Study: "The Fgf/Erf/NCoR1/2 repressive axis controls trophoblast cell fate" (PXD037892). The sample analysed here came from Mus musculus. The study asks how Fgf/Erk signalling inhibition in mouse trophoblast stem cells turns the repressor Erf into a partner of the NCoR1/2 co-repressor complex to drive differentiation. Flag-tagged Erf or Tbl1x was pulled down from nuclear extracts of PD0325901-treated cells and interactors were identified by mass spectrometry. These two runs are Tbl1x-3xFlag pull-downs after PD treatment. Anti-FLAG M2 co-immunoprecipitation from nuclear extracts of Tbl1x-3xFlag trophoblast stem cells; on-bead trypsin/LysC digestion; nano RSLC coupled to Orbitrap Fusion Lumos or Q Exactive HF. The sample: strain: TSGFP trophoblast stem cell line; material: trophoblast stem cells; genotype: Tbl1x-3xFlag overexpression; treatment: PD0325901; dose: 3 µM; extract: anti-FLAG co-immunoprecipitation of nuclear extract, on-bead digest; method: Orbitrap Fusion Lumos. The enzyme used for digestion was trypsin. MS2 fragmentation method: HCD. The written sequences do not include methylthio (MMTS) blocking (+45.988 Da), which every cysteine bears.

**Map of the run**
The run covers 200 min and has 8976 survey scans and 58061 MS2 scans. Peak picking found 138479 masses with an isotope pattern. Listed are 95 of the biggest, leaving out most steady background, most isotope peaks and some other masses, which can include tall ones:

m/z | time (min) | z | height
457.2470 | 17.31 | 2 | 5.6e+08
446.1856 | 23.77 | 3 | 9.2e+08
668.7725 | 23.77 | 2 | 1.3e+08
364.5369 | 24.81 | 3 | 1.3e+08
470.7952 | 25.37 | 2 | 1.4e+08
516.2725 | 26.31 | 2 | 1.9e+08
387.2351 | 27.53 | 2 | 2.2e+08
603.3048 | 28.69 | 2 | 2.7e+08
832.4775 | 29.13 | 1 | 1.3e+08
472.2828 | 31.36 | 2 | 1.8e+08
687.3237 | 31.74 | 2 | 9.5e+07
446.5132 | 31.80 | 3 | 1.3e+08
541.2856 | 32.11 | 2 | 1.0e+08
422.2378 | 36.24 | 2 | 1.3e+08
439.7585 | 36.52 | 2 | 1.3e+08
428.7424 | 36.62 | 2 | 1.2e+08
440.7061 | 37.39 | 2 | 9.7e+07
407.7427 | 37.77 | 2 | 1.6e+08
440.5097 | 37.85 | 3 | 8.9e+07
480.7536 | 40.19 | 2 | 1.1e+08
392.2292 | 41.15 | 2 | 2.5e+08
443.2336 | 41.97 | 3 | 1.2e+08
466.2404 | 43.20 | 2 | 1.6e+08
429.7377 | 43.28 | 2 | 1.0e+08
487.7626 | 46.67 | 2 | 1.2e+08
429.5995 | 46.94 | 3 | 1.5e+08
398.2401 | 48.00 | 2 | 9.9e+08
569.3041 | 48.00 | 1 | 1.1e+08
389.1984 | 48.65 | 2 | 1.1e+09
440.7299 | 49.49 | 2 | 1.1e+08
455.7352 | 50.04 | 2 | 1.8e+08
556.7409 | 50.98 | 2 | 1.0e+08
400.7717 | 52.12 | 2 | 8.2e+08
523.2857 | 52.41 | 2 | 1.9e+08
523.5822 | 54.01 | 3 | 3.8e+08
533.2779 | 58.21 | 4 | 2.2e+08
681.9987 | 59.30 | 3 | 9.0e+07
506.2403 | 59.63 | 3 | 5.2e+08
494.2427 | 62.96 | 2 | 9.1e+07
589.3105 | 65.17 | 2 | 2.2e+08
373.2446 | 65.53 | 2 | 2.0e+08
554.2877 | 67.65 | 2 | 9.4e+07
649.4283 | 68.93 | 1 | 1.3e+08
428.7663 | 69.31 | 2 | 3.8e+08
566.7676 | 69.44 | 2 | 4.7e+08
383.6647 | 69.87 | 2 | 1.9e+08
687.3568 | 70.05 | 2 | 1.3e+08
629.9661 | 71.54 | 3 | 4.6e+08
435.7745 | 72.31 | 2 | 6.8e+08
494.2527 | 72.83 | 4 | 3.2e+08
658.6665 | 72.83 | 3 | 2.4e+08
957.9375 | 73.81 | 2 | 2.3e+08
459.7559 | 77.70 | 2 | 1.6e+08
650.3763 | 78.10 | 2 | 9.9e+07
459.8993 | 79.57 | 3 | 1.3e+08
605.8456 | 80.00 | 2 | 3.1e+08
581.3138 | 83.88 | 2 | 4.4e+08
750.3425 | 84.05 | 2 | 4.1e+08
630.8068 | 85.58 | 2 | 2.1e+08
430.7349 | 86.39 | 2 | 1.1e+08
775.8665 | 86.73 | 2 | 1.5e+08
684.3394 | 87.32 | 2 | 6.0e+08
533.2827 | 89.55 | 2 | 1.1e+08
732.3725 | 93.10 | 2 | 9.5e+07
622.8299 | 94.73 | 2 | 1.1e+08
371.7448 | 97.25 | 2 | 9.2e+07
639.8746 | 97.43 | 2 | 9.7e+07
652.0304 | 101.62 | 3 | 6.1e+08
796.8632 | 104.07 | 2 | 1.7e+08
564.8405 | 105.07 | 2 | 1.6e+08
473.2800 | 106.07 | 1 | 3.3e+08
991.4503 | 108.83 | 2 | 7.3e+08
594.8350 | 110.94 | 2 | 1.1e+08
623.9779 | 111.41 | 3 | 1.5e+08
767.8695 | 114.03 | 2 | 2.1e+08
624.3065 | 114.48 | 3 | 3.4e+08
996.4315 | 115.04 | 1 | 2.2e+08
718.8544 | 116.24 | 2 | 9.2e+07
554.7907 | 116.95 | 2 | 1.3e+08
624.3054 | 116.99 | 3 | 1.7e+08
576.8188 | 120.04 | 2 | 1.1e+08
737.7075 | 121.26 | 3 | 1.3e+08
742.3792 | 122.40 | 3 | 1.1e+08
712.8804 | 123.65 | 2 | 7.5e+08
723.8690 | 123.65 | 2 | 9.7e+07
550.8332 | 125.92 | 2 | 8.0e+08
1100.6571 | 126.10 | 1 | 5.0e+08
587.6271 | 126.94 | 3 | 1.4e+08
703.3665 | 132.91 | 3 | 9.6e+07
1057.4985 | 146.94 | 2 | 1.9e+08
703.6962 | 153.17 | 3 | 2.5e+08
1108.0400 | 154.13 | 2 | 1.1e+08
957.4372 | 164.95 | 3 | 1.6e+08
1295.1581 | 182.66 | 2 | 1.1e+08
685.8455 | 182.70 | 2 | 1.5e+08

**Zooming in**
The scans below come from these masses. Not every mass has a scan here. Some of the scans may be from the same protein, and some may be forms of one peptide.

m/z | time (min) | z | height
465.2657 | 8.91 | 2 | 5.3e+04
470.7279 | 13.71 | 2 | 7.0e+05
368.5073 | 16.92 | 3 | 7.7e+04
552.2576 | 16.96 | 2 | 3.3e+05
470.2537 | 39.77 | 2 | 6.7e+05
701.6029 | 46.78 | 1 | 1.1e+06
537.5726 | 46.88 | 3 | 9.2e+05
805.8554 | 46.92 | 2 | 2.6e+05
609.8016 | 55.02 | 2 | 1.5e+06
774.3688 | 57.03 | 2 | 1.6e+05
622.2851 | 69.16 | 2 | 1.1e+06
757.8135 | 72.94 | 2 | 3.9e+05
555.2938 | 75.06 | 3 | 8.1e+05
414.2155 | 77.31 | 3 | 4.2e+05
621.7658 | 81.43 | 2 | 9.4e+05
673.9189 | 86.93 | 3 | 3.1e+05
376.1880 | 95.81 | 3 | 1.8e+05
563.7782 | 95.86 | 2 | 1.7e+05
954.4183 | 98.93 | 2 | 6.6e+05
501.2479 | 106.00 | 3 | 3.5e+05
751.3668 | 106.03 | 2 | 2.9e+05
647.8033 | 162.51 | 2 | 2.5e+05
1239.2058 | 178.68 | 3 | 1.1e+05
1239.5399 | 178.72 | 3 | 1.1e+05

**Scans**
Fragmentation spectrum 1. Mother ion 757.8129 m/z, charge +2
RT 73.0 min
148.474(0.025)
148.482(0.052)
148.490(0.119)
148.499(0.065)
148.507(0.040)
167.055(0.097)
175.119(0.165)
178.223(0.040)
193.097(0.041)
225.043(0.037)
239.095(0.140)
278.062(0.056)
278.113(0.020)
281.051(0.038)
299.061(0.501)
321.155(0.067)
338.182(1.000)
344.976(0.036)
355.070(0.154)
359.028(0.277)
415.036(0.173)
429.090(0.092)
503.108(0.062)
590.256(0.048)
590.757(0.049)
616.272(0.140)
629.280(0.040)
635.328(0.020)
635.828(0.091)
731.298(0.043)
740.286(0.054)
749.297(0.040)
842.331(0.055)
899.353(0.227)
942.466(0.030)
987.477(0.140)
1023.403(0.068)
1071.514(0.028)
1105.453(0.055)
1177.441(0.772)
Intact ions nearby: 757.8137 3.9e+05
Ion assignments:
y1 +R: 175.12
y2 +Y: 338.18
y4 +YD: 616.27
y5 +D: 731.30
y7 +YE: 1023.40
y8^2+ +R: 590.26
b7: 899.35
b9 +YD: 1177.44
y2-17: 321.16
y6-18: 842.33
a2: 193.10
parent-17^2+: 749.30
y8^2+ 13C: 590.76
Possible peptides:
1. GYDRYEDYDYR, almost certain, 99%
Protein: Transformer-2 protein homolog alpha (Tra2a, Q6PFR5)

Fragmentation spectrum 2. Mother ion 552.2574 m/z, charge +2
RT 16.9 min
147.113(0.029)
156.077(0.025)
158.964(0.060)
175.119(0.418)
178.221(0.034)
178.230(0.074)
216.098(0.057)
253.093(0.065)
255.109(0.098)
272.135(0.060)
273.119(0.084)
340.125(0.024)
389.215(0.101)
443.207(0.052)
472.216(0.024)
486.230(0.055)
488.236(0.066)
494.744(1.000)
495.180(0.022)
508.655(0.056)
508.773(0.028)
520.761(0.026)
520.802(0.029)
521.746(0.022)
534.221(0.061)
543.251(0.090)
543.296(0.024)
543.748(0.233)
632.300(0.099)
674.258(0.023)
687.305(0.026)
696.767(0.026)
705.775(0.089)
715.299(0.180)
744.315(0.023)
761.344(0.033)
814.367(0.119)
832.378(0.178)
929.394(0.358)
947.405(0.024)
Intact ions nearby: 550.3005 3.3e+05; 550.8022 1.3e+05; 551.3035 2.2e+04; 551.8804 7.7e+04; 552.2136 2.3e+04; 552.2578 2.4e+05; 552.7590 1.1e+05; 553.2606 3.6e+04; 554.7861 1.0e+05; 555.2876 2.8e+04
Ion assignments:
y1 +R: 175.12
y3 +VD: 389.22
y5 +NE: 632.30
y6 +E: 761.34
y7 +A: 832.38
y8^2+ +R: 494.74
b2 +DR: 272.14
b4 +AE: 472.22
b6 +NE: 715.30
b7 +V: 814.37
b8 +D: 929.39
y2-17: 273.12
y6-17: 744.32
y8-17^2+: 486.23
b2-17: 255.11
a6: 687.31
parent-18^2+: 543.25
parent-17^2+: 543.75
Possible peptides:
1. DRAENEVDR, almost certain, 99%
Protein: Bromodomain-containing protein 7 (Brd7, O88665)

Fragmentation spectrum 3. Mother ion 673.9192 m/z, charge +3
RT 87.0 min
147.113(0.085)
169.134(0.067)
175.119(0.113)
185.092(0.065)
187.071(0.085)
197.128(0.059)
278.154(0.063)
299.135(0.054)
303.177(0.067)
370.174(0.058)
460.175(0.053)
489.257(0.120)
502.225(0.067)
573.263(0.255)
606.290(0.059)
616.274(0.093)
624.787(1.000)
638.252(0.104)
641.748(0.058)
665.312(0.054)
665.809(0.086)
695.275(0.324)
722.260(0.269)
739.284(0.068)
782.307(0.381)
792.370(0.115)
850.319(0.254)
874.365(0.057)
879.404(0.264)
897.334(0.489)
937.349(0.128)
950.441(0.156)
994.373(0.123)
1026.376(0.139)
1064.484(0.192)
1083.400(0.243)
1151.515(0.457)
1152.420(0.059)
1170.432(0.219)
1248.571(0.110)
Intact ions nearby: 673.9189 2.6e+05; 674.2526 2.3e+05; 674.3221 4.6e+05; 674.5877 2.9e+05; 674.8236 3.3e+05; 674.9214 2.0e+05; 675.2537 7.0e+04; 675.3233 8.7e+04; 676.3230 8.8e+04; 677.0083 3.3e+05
Ion assignments:
y1 +R: 175.12
y2 +Q: 303.18
y3 +W: 489.26
y4 +C: 638.25
y5 +G: 695.28
y6 +S: 782.31
y7 +D: 897.33
y8 +E: 1026.38
y9 +G: 1083.40
y10 +S: 1170.43
b4: 502.23
b5 +A: 573.26
b6 +C: 722.26
b7 +Q: 850.32
b8 +S: 937.35
b9 +G: 994.37
y10-18: 1152.42
b3-17: 370.17
b8-18^2+: 460.18
internal DA: 187.07
Possible peptides:
1. ERTDACQSGEDSGCWQR, almost certain, 99%
Protein: Bromodomain-containing protein 7 (Brd7, O88665)
Further peaks fit a co-eluting peptide: VPSNASWEQAMK (2+, m/z 674.32): y1 147.11, b2 197.13, y2 278.15, y5 606.29, y6 792.37, y7 879.40, y8 950.44, y9 1064.48, y10 1151.52, y11 1248.57

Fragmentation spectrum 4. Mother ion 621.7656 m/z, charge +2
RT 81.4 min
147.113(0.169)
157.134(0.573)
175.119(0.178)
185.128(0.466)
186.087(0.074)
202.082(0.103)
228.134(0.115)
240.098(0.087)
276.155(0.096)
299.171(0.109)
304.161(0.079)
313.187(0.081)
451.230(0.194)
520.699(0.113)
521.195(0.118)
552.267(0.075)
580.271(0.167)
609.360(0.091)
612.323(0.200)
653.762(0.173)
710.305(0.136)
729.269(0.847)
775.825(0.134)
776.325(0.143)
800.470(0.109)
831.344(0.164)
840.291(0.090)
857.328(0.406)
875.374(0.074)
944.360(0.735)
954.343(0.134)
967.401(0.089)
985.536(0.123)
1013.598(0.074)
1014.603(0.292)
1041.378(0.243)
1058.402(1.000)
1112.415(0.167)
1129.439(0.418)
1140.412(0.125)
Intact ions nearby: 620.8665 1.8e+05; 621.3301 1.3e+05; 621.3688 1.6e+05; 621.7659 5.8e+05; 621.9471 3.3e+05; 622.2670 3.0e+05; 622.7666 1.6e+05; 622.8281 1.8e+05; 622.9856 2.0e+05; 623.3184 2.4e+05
Ion assignments:
y1 +R: 175.12
y2 +E: 304.16
y3 +F: 451.23
y4 +E: 580.27
y5 +C: 729.27
y6 +Q: 857.33
y7 +S: 944.36
y8 +N: 1058.40
y9 +A: 1129.44
b2 +LA: 185.13
b3 +N: 299.17
y8-17: 1041.38
y8-18^2+: 520.70
y8-17^2+: 521.20
y9-17: 1112.42
a2: 157.13
internal AN: 186.09
internal NS: 202.08
Possible peptides:
1. LANSQCEFER, almost certain, 99%
Protein: Bromodomain-containing protein 7 (Brd7, O88665)

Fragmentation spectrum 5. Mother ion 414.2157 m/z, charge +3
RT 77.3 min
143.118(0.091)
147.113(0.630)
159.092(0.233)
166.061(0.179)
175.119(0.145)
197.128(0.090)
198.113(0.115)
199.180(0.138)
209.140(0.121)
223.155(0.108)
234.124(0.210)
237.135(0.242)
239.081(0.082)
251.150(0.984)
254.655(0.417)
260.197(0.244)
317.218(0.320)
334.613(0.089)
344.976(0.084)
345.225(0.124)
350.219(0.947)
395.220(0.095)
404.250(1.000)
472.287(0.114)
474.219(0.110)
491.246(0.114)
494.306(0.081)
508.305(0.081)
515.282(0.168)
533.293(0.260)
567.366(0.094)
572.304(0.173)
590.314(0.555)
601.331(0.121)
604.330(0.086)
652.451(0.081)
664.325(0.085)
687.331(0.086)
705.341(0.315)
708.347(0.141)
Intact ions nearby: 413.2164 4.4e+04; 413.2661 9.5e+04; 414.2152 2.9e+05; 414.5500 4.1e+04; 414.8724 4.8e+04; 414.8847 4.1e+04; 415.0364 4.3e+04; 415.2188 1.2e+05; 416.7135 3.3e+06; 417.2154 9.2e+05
Ion assignments:
y1 +K: 147.11
y2 +I: 260.20
y3 +G: 317.22
y4 +S: 404.25
y5 +E: 533.29
y6 +G: 590.31
y7 +N(+0.98): 705.34
b2 +IH: 251.15
b3 +V: 350.22
b6 +WN(+0.98)G: 708.35
y5-18: 515.28
y6-18: 572.30
y7-18: 687.33
a2: 223.16
internal HV-28: 209.14
internal HV: 237.14
imm(W): 159.09
Possible peptides:
1. IHVWN(+0.98)GESGIK, almost certain, 99%
Protein: WD repeat-containing protein 82 (Wdr82, Q8BFQ4)

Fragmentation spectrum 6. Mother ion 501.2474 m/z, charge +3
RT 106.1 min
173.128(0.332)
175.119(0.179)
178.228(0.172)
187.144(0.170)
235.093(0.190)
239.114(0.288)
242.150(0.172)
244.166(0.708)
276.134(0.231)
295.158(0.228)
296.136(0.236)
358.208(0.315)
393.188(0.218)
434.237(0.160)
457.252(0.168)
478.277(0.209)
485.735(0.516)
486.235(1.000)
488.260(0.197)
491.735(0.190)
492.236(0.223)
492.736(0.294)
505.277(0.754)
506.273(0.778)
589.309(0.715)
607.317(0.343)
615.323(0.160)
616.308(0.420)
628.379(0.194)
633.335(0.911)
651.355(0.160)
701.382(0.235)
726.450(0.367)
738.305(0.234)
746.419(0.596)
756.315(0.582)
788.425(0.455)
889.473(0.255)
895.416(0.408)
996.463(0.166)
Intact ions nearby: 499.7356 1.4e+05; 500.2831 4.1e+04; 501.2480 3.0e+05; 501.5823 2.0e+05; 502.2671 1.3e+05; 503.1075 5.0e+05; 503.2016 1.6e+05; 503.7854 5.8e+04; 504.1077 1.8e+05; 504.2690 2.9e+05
Ion assignments:
y2 +PK: 244.17
y3 +N: 358.21
y4 +F: 505.28
y5 +Q: 633.34
y6 +L: 746.42
y7 +C: 895.42
y8 +T: 996.46
b2 +HT: 239.11
b3 +G: 296.14
b4 +P: 393.19
b5 +I: 506.27
b6 +T: 607.32
b7 +C: 756.32
y5-17: 616.31
b5-18: 488.26
b6-18: 589.31
b6-18^2+: 295.16
b7-18: 738.31
a5: 478.28
internal LQ: 242.15
internal QF: 276.13
Possible peptides:
1. HTGPITCLQFNPK, almost certain, 99%
Protein: WD repeat-containing protein 82 (Wdr82, Q8BFQ4)

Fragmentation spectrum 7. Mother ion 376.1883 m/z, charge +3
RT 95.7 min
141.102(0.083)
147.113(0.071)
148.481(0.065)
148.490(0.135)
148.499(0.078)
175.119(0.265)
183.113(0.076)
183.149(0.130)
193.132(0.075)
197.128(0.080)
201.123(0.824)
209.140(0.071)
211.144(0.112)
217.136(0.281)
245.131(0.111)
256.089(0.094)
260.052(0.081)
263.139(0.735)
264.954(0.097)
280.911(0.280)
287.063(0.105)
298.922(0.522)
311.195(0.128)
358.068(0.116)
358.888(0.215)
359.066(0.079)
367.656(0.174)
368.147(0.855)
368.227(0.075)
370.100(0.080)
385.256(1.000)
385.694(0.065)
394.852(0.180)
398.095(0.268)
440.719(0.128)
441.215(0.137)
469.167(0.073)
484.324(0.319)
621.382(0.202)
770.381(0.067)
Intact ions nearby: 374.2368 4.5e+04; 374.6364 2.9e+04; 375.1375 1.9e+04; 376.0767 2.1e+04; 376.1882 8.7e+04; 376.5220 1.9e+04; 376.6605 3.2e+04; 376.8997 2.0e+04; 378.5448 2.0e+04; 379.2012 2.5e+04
Ion assignments:
y1 +R: 175.12
y3 +PI: 385.26
y3^2+: 193.13
y4 +V: 484.32
y5 +H: 621.38
y5^2+: 311.20
y6 +C: 770.38
y6^2+: 385.69
y3-17: 368.23
a2: 201.12
Possible peptides:
1. DLQCHVPIR, almost certain, 99%
Protein: Bromodomain-containing protein 7 (Brd7, O88665)

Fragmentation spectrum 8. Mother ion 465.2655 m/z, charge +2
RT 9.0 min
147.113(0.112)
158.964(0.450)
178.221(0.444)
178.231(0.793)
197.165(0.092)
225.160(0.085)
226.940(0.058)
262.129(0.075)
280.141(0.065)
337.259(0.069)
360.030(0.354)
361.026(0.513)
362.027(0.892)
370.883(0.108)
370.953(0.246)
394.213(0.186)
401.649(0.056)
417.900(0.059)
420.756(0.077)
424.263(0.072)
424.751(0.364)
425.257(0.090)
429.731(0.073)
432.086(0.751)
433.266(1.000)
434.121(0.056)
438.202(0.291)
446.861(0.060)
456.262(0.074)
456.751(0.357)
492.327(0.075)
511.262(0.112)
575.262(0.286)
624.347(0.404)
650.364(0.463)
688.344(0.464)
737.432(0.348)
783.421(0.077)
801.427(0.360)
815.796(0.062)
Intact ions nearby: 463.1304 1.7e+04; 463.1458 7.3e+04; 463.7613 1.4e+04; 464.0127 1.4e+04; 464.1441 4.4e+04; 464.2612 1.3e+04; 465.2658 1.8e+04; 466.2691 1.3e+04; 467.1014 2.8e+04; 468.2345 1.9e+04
Ion assignments:
y1 +K: 147.11
y4 +SGM(+15.99): 438.20
y5 +H: 575.26
y6 +L: 688.34
y7 +L: 801.43
b4: 492.33
b7 +SGM(+15.99): 783.42
y5-64: 511.26
y6-64: 624.35
y7-64: 737.43
b2-17: 225.16
b3-18: 337.26
parent-64^2+: 433.27
parent-18^2+: 456.26
parent-17^2+: 456.75
Possible peptides:
1. KLLHSGM(+15.99)K, almost certain, 99%
Protein: Bromodomain-containing protein 7 (Brd7, O88665)

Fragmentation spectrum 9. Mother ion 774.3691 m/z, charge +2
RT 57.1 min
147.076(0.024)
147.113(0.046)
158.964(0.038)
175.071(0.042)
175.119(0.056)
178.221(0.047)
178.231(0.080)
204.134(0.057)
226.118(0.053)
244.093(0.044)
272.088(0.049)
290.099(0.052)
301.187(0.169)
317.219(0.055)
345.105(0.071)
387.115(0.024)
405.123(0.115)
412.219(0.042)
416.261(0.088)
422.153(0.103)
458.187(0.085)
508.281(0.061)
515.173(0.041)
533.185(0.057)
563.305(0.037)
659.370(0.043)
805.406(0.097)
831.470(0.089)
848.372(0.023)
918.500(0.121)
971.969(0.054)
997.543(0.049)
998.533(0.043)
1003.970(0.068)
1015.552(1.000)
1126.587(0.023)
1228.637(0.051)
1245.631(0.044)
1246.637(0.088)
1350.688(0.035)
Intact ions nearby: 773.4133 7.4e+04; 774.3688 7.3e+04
Ion assignments:
y1 +R: 175.12
y3 +LQ: 416.26
y8: 831.47
y9 +S: 918.50
y10 +P: 1015.55
y10^2+: 508.28
b2 +SS: 175.07
b3 +D: 290.10
b4 +D: 405.12
b5 +Q: 533.19
y10-18: 997.54
y10-17: 998.53
y11-17: 1126.59
y11-18^2+: 563.31
b3-18: 272.09
b4-18: 387.12
b5-18: 515.17
a2: 147.08
internal QP: 226.12
internal DQ: 244.09
Possible peptides:
1. SSDDQPSGGTTVLQR, almost certain, 99%
Protein: Angiomotin (Amot, Q8VHG2)

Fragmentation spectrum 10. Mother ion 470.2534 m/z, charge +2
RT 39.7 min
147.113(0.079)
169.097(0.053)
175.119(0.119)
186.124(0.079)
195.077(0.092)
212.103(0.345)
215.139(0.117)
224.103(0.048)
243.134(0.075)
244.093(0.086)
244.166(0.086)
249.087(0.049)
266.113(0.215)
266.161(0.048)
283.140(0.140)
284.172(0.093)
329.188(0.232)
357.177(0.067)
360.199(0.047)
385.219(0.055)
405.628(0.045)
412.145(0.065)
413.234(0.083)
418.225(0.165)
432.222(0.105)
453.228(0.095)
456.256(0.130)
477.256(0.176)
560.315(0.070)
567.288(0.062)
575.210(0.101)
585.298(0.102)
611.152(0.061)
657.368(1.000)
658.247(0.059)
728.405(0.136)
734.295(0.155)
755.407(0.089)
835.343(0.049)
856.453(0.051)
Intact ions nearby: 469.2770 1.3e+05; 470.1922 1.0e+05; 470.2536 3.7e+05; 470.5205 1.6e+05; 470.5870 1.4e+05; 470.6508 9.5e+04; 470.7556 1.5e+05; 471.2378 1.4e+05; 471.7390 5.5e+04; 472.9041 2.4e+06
Ion assignments:
y1 +R: 175.12
y3 +AN: 360.20
y5 +SL: 560.32
y6 +P: 657.37
y6^2+: 329.19
y7 +A: 728.41
y8^2+ +P: 413.23
b2 +NP: 212.10
b3 +A: 283.14
y4-17: 456.26
b2-17: 195.08
b3-17: 266.11
internal PA: 169.10
Possible peptides:
1. NPAPSLANR, almost certain, 99%
Protein: Chromodomain Y-like protein (Cdyl, Q9WTK2)

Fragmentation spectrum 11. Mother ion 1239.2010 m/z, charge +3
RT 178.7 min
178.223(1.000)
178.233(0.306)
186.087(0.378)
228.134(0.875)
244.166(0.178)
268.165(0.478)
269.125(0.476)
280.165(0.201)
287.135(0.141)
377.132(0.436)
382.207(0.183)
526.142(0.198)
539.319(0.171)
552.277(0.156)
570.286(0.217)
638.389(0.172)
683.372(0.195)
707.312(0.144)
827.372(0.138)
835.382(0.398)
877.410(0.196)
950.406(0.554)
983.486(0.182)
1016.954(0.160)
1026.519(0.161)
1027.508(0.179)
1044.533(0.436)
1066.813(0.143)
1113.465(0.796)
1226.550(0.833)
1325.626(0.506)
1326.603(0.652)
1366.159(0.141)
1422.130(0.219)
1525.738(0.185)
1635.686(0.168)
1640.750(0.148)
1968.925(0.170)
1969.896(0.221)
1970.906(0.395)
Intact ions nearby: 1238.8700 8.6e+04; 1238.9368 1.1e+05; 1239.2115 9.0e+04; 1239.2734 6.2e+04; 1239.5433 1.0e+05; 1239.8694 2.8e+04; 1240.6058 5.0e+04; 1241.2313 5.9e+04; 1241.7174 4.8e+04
Ion assignments:
y2 +PK: 244.17
y7: 835.38
y8 +D: 950.41
y9 +Y: 1113.47
y10 +L: 1226.55
y11 +V: 1325.63
y13 +SI: 1525.74
y14 +D: 1640.75
y26^2+: 1422.13
b2 +IN: 228.13
b3 +C: 377.13
internal NCFD: 526.14
Possible peptides:
1. INCFDFSPN(+0.98)GETVISSSDDDSIVLYDCQEGKPK, highly likely, 85%
Protein: WD repeat-containing protein 82 (Wdr82, Q8BFQ4)

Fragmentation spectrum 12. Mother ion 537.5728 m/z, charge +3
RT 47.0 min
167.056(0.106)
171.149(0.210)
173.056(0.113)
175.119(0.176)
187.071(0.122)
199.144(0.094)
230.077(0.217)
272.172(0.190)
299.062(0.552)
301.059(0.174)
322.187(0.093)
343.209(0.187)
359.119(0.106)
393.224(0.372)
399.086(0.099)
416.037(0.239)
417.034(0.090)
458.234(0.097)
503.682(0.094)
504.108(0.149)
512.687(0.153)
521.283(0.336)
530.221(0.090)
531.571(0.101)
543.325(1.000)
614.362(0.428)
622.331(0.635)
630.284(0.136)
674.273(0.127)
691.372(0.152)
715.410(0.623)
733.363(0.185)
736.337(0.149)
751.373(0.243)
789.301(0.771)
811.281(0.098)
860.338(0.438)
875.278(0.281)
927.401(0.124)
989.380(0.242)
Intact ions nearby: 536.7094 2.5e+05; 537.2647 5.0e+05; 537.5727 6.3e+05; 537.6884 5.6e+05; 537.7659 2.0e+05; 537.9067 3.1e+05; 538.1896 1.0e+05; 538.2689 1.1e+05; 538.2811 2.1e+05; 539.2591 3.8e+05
Ion assignments:
y1 +R: 175.12
y2 +F: 322.19
y3 +A: 393.22
y4 +Q: 521.28
y5 +T: 622.33
y6 +E: 751.37
b4: 530.22
b6 +SG: 674.27
b7 +D: 789.30
b8 +A: 860.34
b9 +E: 989.38
y6-18: 733.36
parent-18^3+: 531.57
Possible peptides:
1. EREDSGDAETQAFR, almost certain, 99%
Protein: Bromodomain-containing protein 7 (Brd7, O88665)

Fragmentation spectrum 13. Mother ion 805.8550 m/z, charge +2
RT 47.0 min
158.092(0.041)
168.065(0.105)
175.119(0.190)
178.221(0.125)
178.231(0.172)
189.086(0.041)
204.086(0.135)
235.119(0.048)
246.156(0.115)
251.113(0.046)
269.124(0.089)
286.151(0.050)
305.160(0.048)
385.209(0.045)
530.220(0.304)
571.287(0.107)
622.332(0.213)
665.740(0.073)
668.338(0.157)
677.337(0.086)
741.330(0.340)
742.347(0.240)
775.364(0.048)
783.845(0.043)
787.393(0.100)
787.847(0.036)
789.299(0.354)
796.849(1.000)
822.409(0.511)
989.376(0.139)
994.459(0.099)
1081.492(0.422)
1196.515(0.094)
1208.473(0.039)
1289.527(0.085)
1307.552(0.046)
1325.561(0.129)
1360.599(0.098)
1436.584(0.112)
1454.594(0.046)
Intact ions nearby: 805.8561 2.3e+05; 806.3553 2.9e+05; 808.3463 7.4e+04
Same neutral mass as scan 12, in a different charge state and at about the same time. Recurring here: that scan's b4, b7, b9, y1 and y5.
Ion assignments:
y1 +R: 175.12
y5: 622.33
y7 +AE: 822.41
y9 +GD: 994.46
y10 +S: 1081.49
y11 +D: 1196.52
y12 +E: 1325.56
y13^2+ +R: 741.33
b2 +ER: 286.15
b4 +ED: 530.22
b7 +SGD: 789.30
b9 +AE: 989.38
b12 +TQA: 1289.53
b13 +F: 1436.58
y1-17: 158.09
y2-17: 305.16
y12-18: 1307.55
b2-17: 269.12
parent-18^2+: 796.85
Possible peptides:
1. EREDSGDAETQAFR, almost certain, 99%
Protein: Bromodomain-containing protein 7 (Brd7, O88665)

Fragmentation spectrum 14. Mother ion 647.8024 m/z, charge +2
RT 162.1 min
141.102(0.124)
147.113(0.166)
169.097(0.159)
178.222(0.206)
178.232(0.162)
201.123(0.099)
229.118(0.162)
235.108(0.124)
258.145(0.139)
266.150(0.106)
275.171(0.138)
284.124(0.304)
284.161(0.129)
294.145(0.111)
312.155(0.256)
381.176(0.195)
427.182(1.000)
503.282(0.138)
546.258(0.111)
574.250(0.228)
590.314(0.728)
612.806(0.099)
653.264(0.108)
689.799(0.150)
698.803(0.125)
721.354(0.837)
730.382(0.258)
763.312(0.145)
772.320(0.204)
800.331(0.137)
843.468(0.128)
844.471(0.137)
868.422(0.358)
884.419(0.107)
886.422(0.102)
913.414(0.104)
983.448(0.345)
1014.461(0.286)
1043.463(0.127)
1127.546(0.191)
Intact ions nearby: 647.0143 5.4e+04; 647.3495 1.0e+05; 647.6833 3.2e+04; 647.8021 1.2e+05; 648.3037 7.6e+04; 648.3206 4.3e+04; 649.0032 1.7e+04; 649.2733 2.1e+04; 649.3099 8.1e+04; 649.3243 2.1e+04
Ion assignments:
y1 +K: 147.11
y2 +Q: 275.17
y4 +DL: 503.28
y5 +S: 590.31
y6 +M: 721.35
y7 +F: 868.42
y8 +D: 983.45
b3 +(-17.03)-QSI: 312.16
b4 +D: 427.18
b5 +F: 574.25
y2-17: 258.15
b3-18: 294.15
a3: 284.16
a5: 546.26
internal SI: 201.12
internal ID: 229.12
Possible peptides:
1. (-17.03)-QSIDFMSDLQK, almost certain, 99%
Protein: Bromodomain-containing protein 7 (Brd7, O88665)

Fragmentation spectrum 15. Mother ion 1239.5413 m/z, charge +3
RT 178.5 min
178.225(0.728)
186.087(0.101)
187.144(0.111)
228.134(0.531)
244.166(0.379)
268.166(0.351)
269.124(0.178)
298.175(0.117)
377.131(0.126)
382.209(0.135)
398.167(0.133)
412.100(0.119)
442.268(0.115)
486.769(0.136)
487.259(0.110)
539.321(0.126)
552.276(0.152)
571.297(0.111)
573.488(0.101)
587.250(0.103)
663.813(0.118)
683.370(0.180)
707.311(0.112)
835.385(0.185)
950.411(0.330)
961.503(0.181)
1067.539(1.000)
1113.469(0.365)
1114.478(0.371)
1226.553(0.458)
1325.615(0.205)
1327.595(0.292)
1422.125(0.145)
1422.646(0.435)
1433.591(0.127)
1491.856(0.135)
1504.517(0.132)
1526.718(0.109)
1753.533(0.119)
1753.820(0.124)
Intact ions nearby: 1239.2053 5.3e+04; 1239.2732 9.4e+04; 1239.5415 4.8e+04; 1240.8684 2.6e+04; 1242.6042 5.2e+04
Ion assignments:
y2 +PK: 244.17
y7: 835.39
y8 +D: 950.41
y9 +Y: 1113.47
y10 +L: 1226.55
y11 +V: 1325.62
b2 +IN: 228.13
b3 +C: 377.13
internal PNG: 269.12
internal PNGE: 398.17
internal CFD: 412.10
y9 13C: 1114.48
Possible peptides:
1. INCFDFSPNGETVISSSDDDSIVLYDCQEGKPK at M+2, more likely than not, 70%
2. INCFDFSPN(+0.98)GETVISSSDDDSIVLYDCQEGKPK at M+1, less likely, 20%
Either deamidation, or the instrument picked a heavier isotope.
Protein: WD repeat-containing protein 82 (Wdr82, Q8BFQ4)

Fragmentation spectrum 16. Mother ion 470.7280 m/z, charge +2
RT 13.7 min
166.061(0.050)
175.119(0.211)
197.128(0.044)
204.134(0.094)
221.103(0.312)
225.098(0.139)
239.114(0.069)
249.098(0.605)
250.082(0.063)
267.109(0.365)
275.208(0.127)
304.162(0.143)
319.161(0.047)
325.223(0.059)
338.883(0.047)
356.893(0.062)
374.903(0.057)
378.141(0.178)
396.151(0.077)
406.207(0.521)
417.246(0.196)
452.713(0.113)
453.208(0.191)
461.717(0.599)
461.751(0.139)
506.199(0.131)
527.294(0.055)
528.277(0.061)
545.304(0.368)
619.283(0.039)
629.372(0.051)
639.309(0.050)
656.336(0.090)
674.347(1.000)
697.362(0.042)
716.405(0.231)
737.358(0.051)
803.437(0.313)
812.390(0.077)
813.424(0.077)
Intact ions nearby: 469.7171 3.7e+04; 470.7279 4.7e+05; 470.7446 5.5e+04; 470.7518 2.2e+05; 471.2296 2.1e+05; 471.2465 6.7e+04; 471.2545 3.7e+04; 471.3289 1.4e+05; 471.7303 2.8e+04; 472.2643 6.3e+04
Ion assignments:
y1 +R: 175.12
y2 +E: 304.16
y3 +I: 417.25
y4 +Q: 545.30
y5 +E: 674.35
y6^2+ +H: 406.21
b2 +EH: 267.11
b3 +E: 396.15
y4-18: 527.29
y4-17: 528.28
y5-18: 656.34
b2-18: 249.10
b3-18: 378.14
b4-18: 506.20
b5-18: 619.28
a2: 239.11
parent-18^2+: 461.72
Possible peptides:
1. EHEQIER, almost certain, 99%
Protein: Bromodomain-containing protein 7 (Brd7, O88665)

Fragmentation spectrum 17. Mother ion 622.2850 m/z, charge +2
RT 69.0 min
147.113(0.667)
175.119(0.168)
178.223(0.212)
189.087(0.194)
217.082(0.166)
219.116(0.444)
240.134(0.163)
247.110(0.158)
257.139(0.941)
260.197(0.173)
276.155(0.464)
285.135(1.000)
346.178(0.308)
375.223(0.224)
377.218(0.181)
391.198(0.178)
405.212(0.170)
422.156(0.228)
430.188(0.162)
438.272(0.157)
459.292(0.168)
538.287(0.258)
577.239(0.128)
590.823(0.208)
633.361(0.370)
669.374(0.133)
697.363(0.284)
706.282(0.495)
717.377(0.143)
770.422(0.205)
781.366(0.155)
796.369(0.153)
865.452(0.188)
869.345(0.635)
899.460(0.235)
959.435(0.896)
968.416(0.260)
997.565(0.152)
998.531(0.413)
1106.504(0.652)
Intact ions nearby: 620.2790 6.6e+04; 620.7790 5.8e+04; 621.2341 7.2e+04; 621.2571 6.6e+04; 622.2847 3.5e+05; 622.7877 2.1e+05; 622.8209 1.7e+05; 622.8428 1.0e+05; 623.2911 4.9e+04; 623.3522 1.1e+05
Ion assignments:
y1 +K: 147.11
y2 +E: 276.16
y3 +V: 375.22
y4 +Y: 538.29
y6 +EE: 796.37
y7 +Y: 959.44
y8 +F: 1106.50
b2 +HF: 285.14
b4 +YE: 577.24
b5 +E: 706.28
b6 +Y: 869.35
b7 +V: 968.42
b3-18: 430.19
a2: 257.14
internal YEE: 422.16
Possible peptides:
1. HFYEEYVEK, almost certain, 99%
Protein: Bromodomain-containing protein 7 (Brd7, O88665)

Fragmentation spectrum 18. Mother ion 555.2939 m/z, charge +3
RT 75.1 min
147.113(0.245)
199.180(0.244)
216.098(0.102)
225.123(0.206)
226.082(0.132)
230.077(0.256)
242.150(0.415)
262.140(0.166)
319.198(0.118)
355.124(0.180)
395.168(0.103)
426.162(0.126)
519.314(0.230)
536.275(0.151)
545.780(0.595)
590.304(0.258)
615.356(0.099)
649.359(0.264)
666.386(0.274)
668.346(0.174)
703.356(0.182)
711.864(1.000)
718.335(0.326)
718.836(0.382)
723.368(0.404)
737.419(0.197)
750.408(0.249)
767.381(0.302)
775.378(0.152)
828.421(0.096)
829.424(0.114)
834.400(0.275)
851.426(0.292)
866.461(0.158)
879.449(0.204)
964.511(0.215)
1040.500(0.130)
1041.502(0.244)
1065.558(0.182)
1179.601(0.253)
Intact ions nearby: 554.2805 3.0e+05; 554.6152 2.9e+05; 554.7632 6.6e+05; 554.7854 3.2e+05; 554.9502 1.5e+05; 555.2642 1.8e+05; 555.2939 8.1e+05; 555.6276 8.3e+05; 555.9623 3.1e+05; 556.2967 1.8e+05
Ion assignments:
y1 +K: 147.11
y2 +D: 262.14
y6: 723.37
y7 +Q: 851.43
y8 +L: 964.51
y9 +T: 1065.56
y10 +N: 1179.60
y10^2+: 590.30
y12^2+ +GV: 668.35
y13^2+ +S: 711.86
b2 +LQ: 242.15
y7-17: 834.40
y13-17^2+: 703.36
y14-17^2+: 767.38
b2-17: 225.12
internal QS: 216.10
Possible peptides:
1. LQSGVNTLQGFKEDK, almost certain, 99%
Protein: Bromodomain-containing protein 7 (Brd7, O88665)

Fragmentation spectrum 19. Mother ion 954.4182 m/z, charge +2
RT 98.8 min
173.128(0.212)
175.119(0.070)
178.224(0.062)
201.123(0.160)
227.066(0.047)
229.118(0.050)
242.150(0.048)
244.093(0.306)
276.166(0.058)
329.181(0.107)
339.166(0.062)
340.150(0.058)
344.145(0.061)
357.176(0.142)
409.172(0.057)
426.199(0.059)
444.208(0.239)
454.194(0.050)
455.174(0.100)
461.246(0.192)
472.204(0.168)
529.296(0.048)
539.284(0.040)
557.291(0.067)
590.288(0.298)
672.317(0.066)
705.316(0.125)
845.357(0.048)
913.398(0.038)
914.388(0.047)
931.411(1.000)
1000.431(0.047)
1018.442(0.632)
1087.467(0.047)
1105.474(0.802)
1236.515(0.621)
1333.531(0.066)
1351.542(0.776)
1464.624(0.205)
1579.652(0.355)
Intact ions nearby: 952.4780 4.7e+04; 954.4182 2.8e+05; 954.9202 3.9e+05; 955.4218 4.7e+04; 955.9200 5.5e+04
Ion assignments:
y1 +R: 175.12
y2 +T: 276.17
y4 +GQ: 461.25
y5 +E: 590.29
y6 +D: 705.32
y8 +PE: 931.41
y9 +S: 1018.44
y10 +S: 1105.47
y11 +M: 1236.52
y12 +D: 1351.54
y13 +L: 1464.62
y14 +D: 1579.65
b2 +SL: 201.12
b3 +Q: 329.18
b4 +D: 444.21
b5 +L: 557.29
b6 +D: 672.32
y8-18: 913.40
y8-17: 914.39
y9-18: 1000.43
y10-18: 1087.47
y12-18: 1333.53
y15-18^2+: 845.36
b4-18: 426.20
b5-18: 539.28
a2: 173.13
a5: 529.30
internal DL: 229.12
internal LQ: 242.15
internal QD: 244.09
internal DLD: 344.15
internal LQD: 357.18
internal QDLD: 472.20
Possible peptides:
1. SLQDLDMSSPEDEGQTR, almost certain, 99%
Protein: Bromodomain-containing protein 7 (Brd7, O88665)

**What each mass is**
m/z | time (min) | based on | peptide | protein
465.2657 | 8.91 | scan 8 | KLLHSGM(+15.99)K | Brd7
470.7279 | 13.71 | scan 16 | EHEQIER | Brd7
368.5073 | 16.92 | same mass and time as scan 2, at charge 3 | DRAENEVDR | Brd7
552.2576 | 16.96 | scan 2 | DRAENEVDR | Brd7
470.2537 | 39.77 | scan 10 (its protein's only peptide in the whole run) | NPAPSLANR | Cdyl (rests on one peptide)
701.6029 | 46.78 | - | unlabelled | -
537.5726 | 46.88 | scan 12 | EREDSGDAETQAFR | Brd7
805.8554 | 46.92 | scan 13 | EREDSGDAETQAFR | Brd7
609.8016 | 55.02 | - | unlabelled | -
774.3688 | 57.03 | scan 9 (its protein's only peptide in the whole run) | SSDDQPSGGTTVLQR | Amot (rests on one peptide)
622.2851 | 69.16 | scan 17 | HFYEEYVEK | Brd7
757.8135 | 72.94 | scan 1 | GYDRYEDYDYR | Tra2a
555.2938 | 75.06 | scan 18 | LQSGVNTLQGFKEDK | Brd7
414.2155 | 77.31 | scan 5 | IHVWN(+0.98)GESGIK | Wdr82
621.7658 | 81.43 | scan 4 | LANSQCEFER | Brd7
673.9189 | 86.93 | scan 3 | ERTDACQSGEDSGCWQR | Brd7
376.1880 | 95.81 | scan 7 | DLQCHVPIR | Brd7
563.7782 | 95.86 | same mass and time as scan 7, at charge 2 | DLQCHVPIR | Brd7
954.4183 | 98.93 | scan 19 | SLQDLDMSSPEDEGQTR | Brd7
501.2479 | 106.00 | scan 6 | HTGPITCLQFNPK | Wdr82
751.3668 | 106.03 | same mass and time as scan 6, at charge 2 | HTGPITCLQFNPK | Wdr82
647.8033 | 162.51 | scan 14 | (-17.03)-QSIDFMSDLQK | Brd7
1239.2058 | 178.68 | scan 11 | INCFDFSPN(+0.98)GETVISSSDDDSIVLYDCQEGKPK | Wdr82
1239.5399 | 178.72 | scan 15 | INCFDFSPNGETVISSSDDDSIVLYDCQEGKPK at M+2 (uncertain) | Wdr82

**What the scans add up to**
- Scans 2, 3, 4, 7, 8, 12, 13, 14, 16, 17, 18 and 19: 11 peptides of Bromodomain-containing protein 7 (Brd7, O88665). These scans cover residues 13-21, 95-112, 223-230, 242-252, 258-288, 314-320, 333-342, 378-392 and 475-491 of its 651 residues.
- Scans 5, 6, 11 and 15: 3 peptides of WD repeat-containing protein 82 (Wdr82, Q8BFQ4). These scans cover residues 24-56, 263-273 and 281-293 of its 313 residues.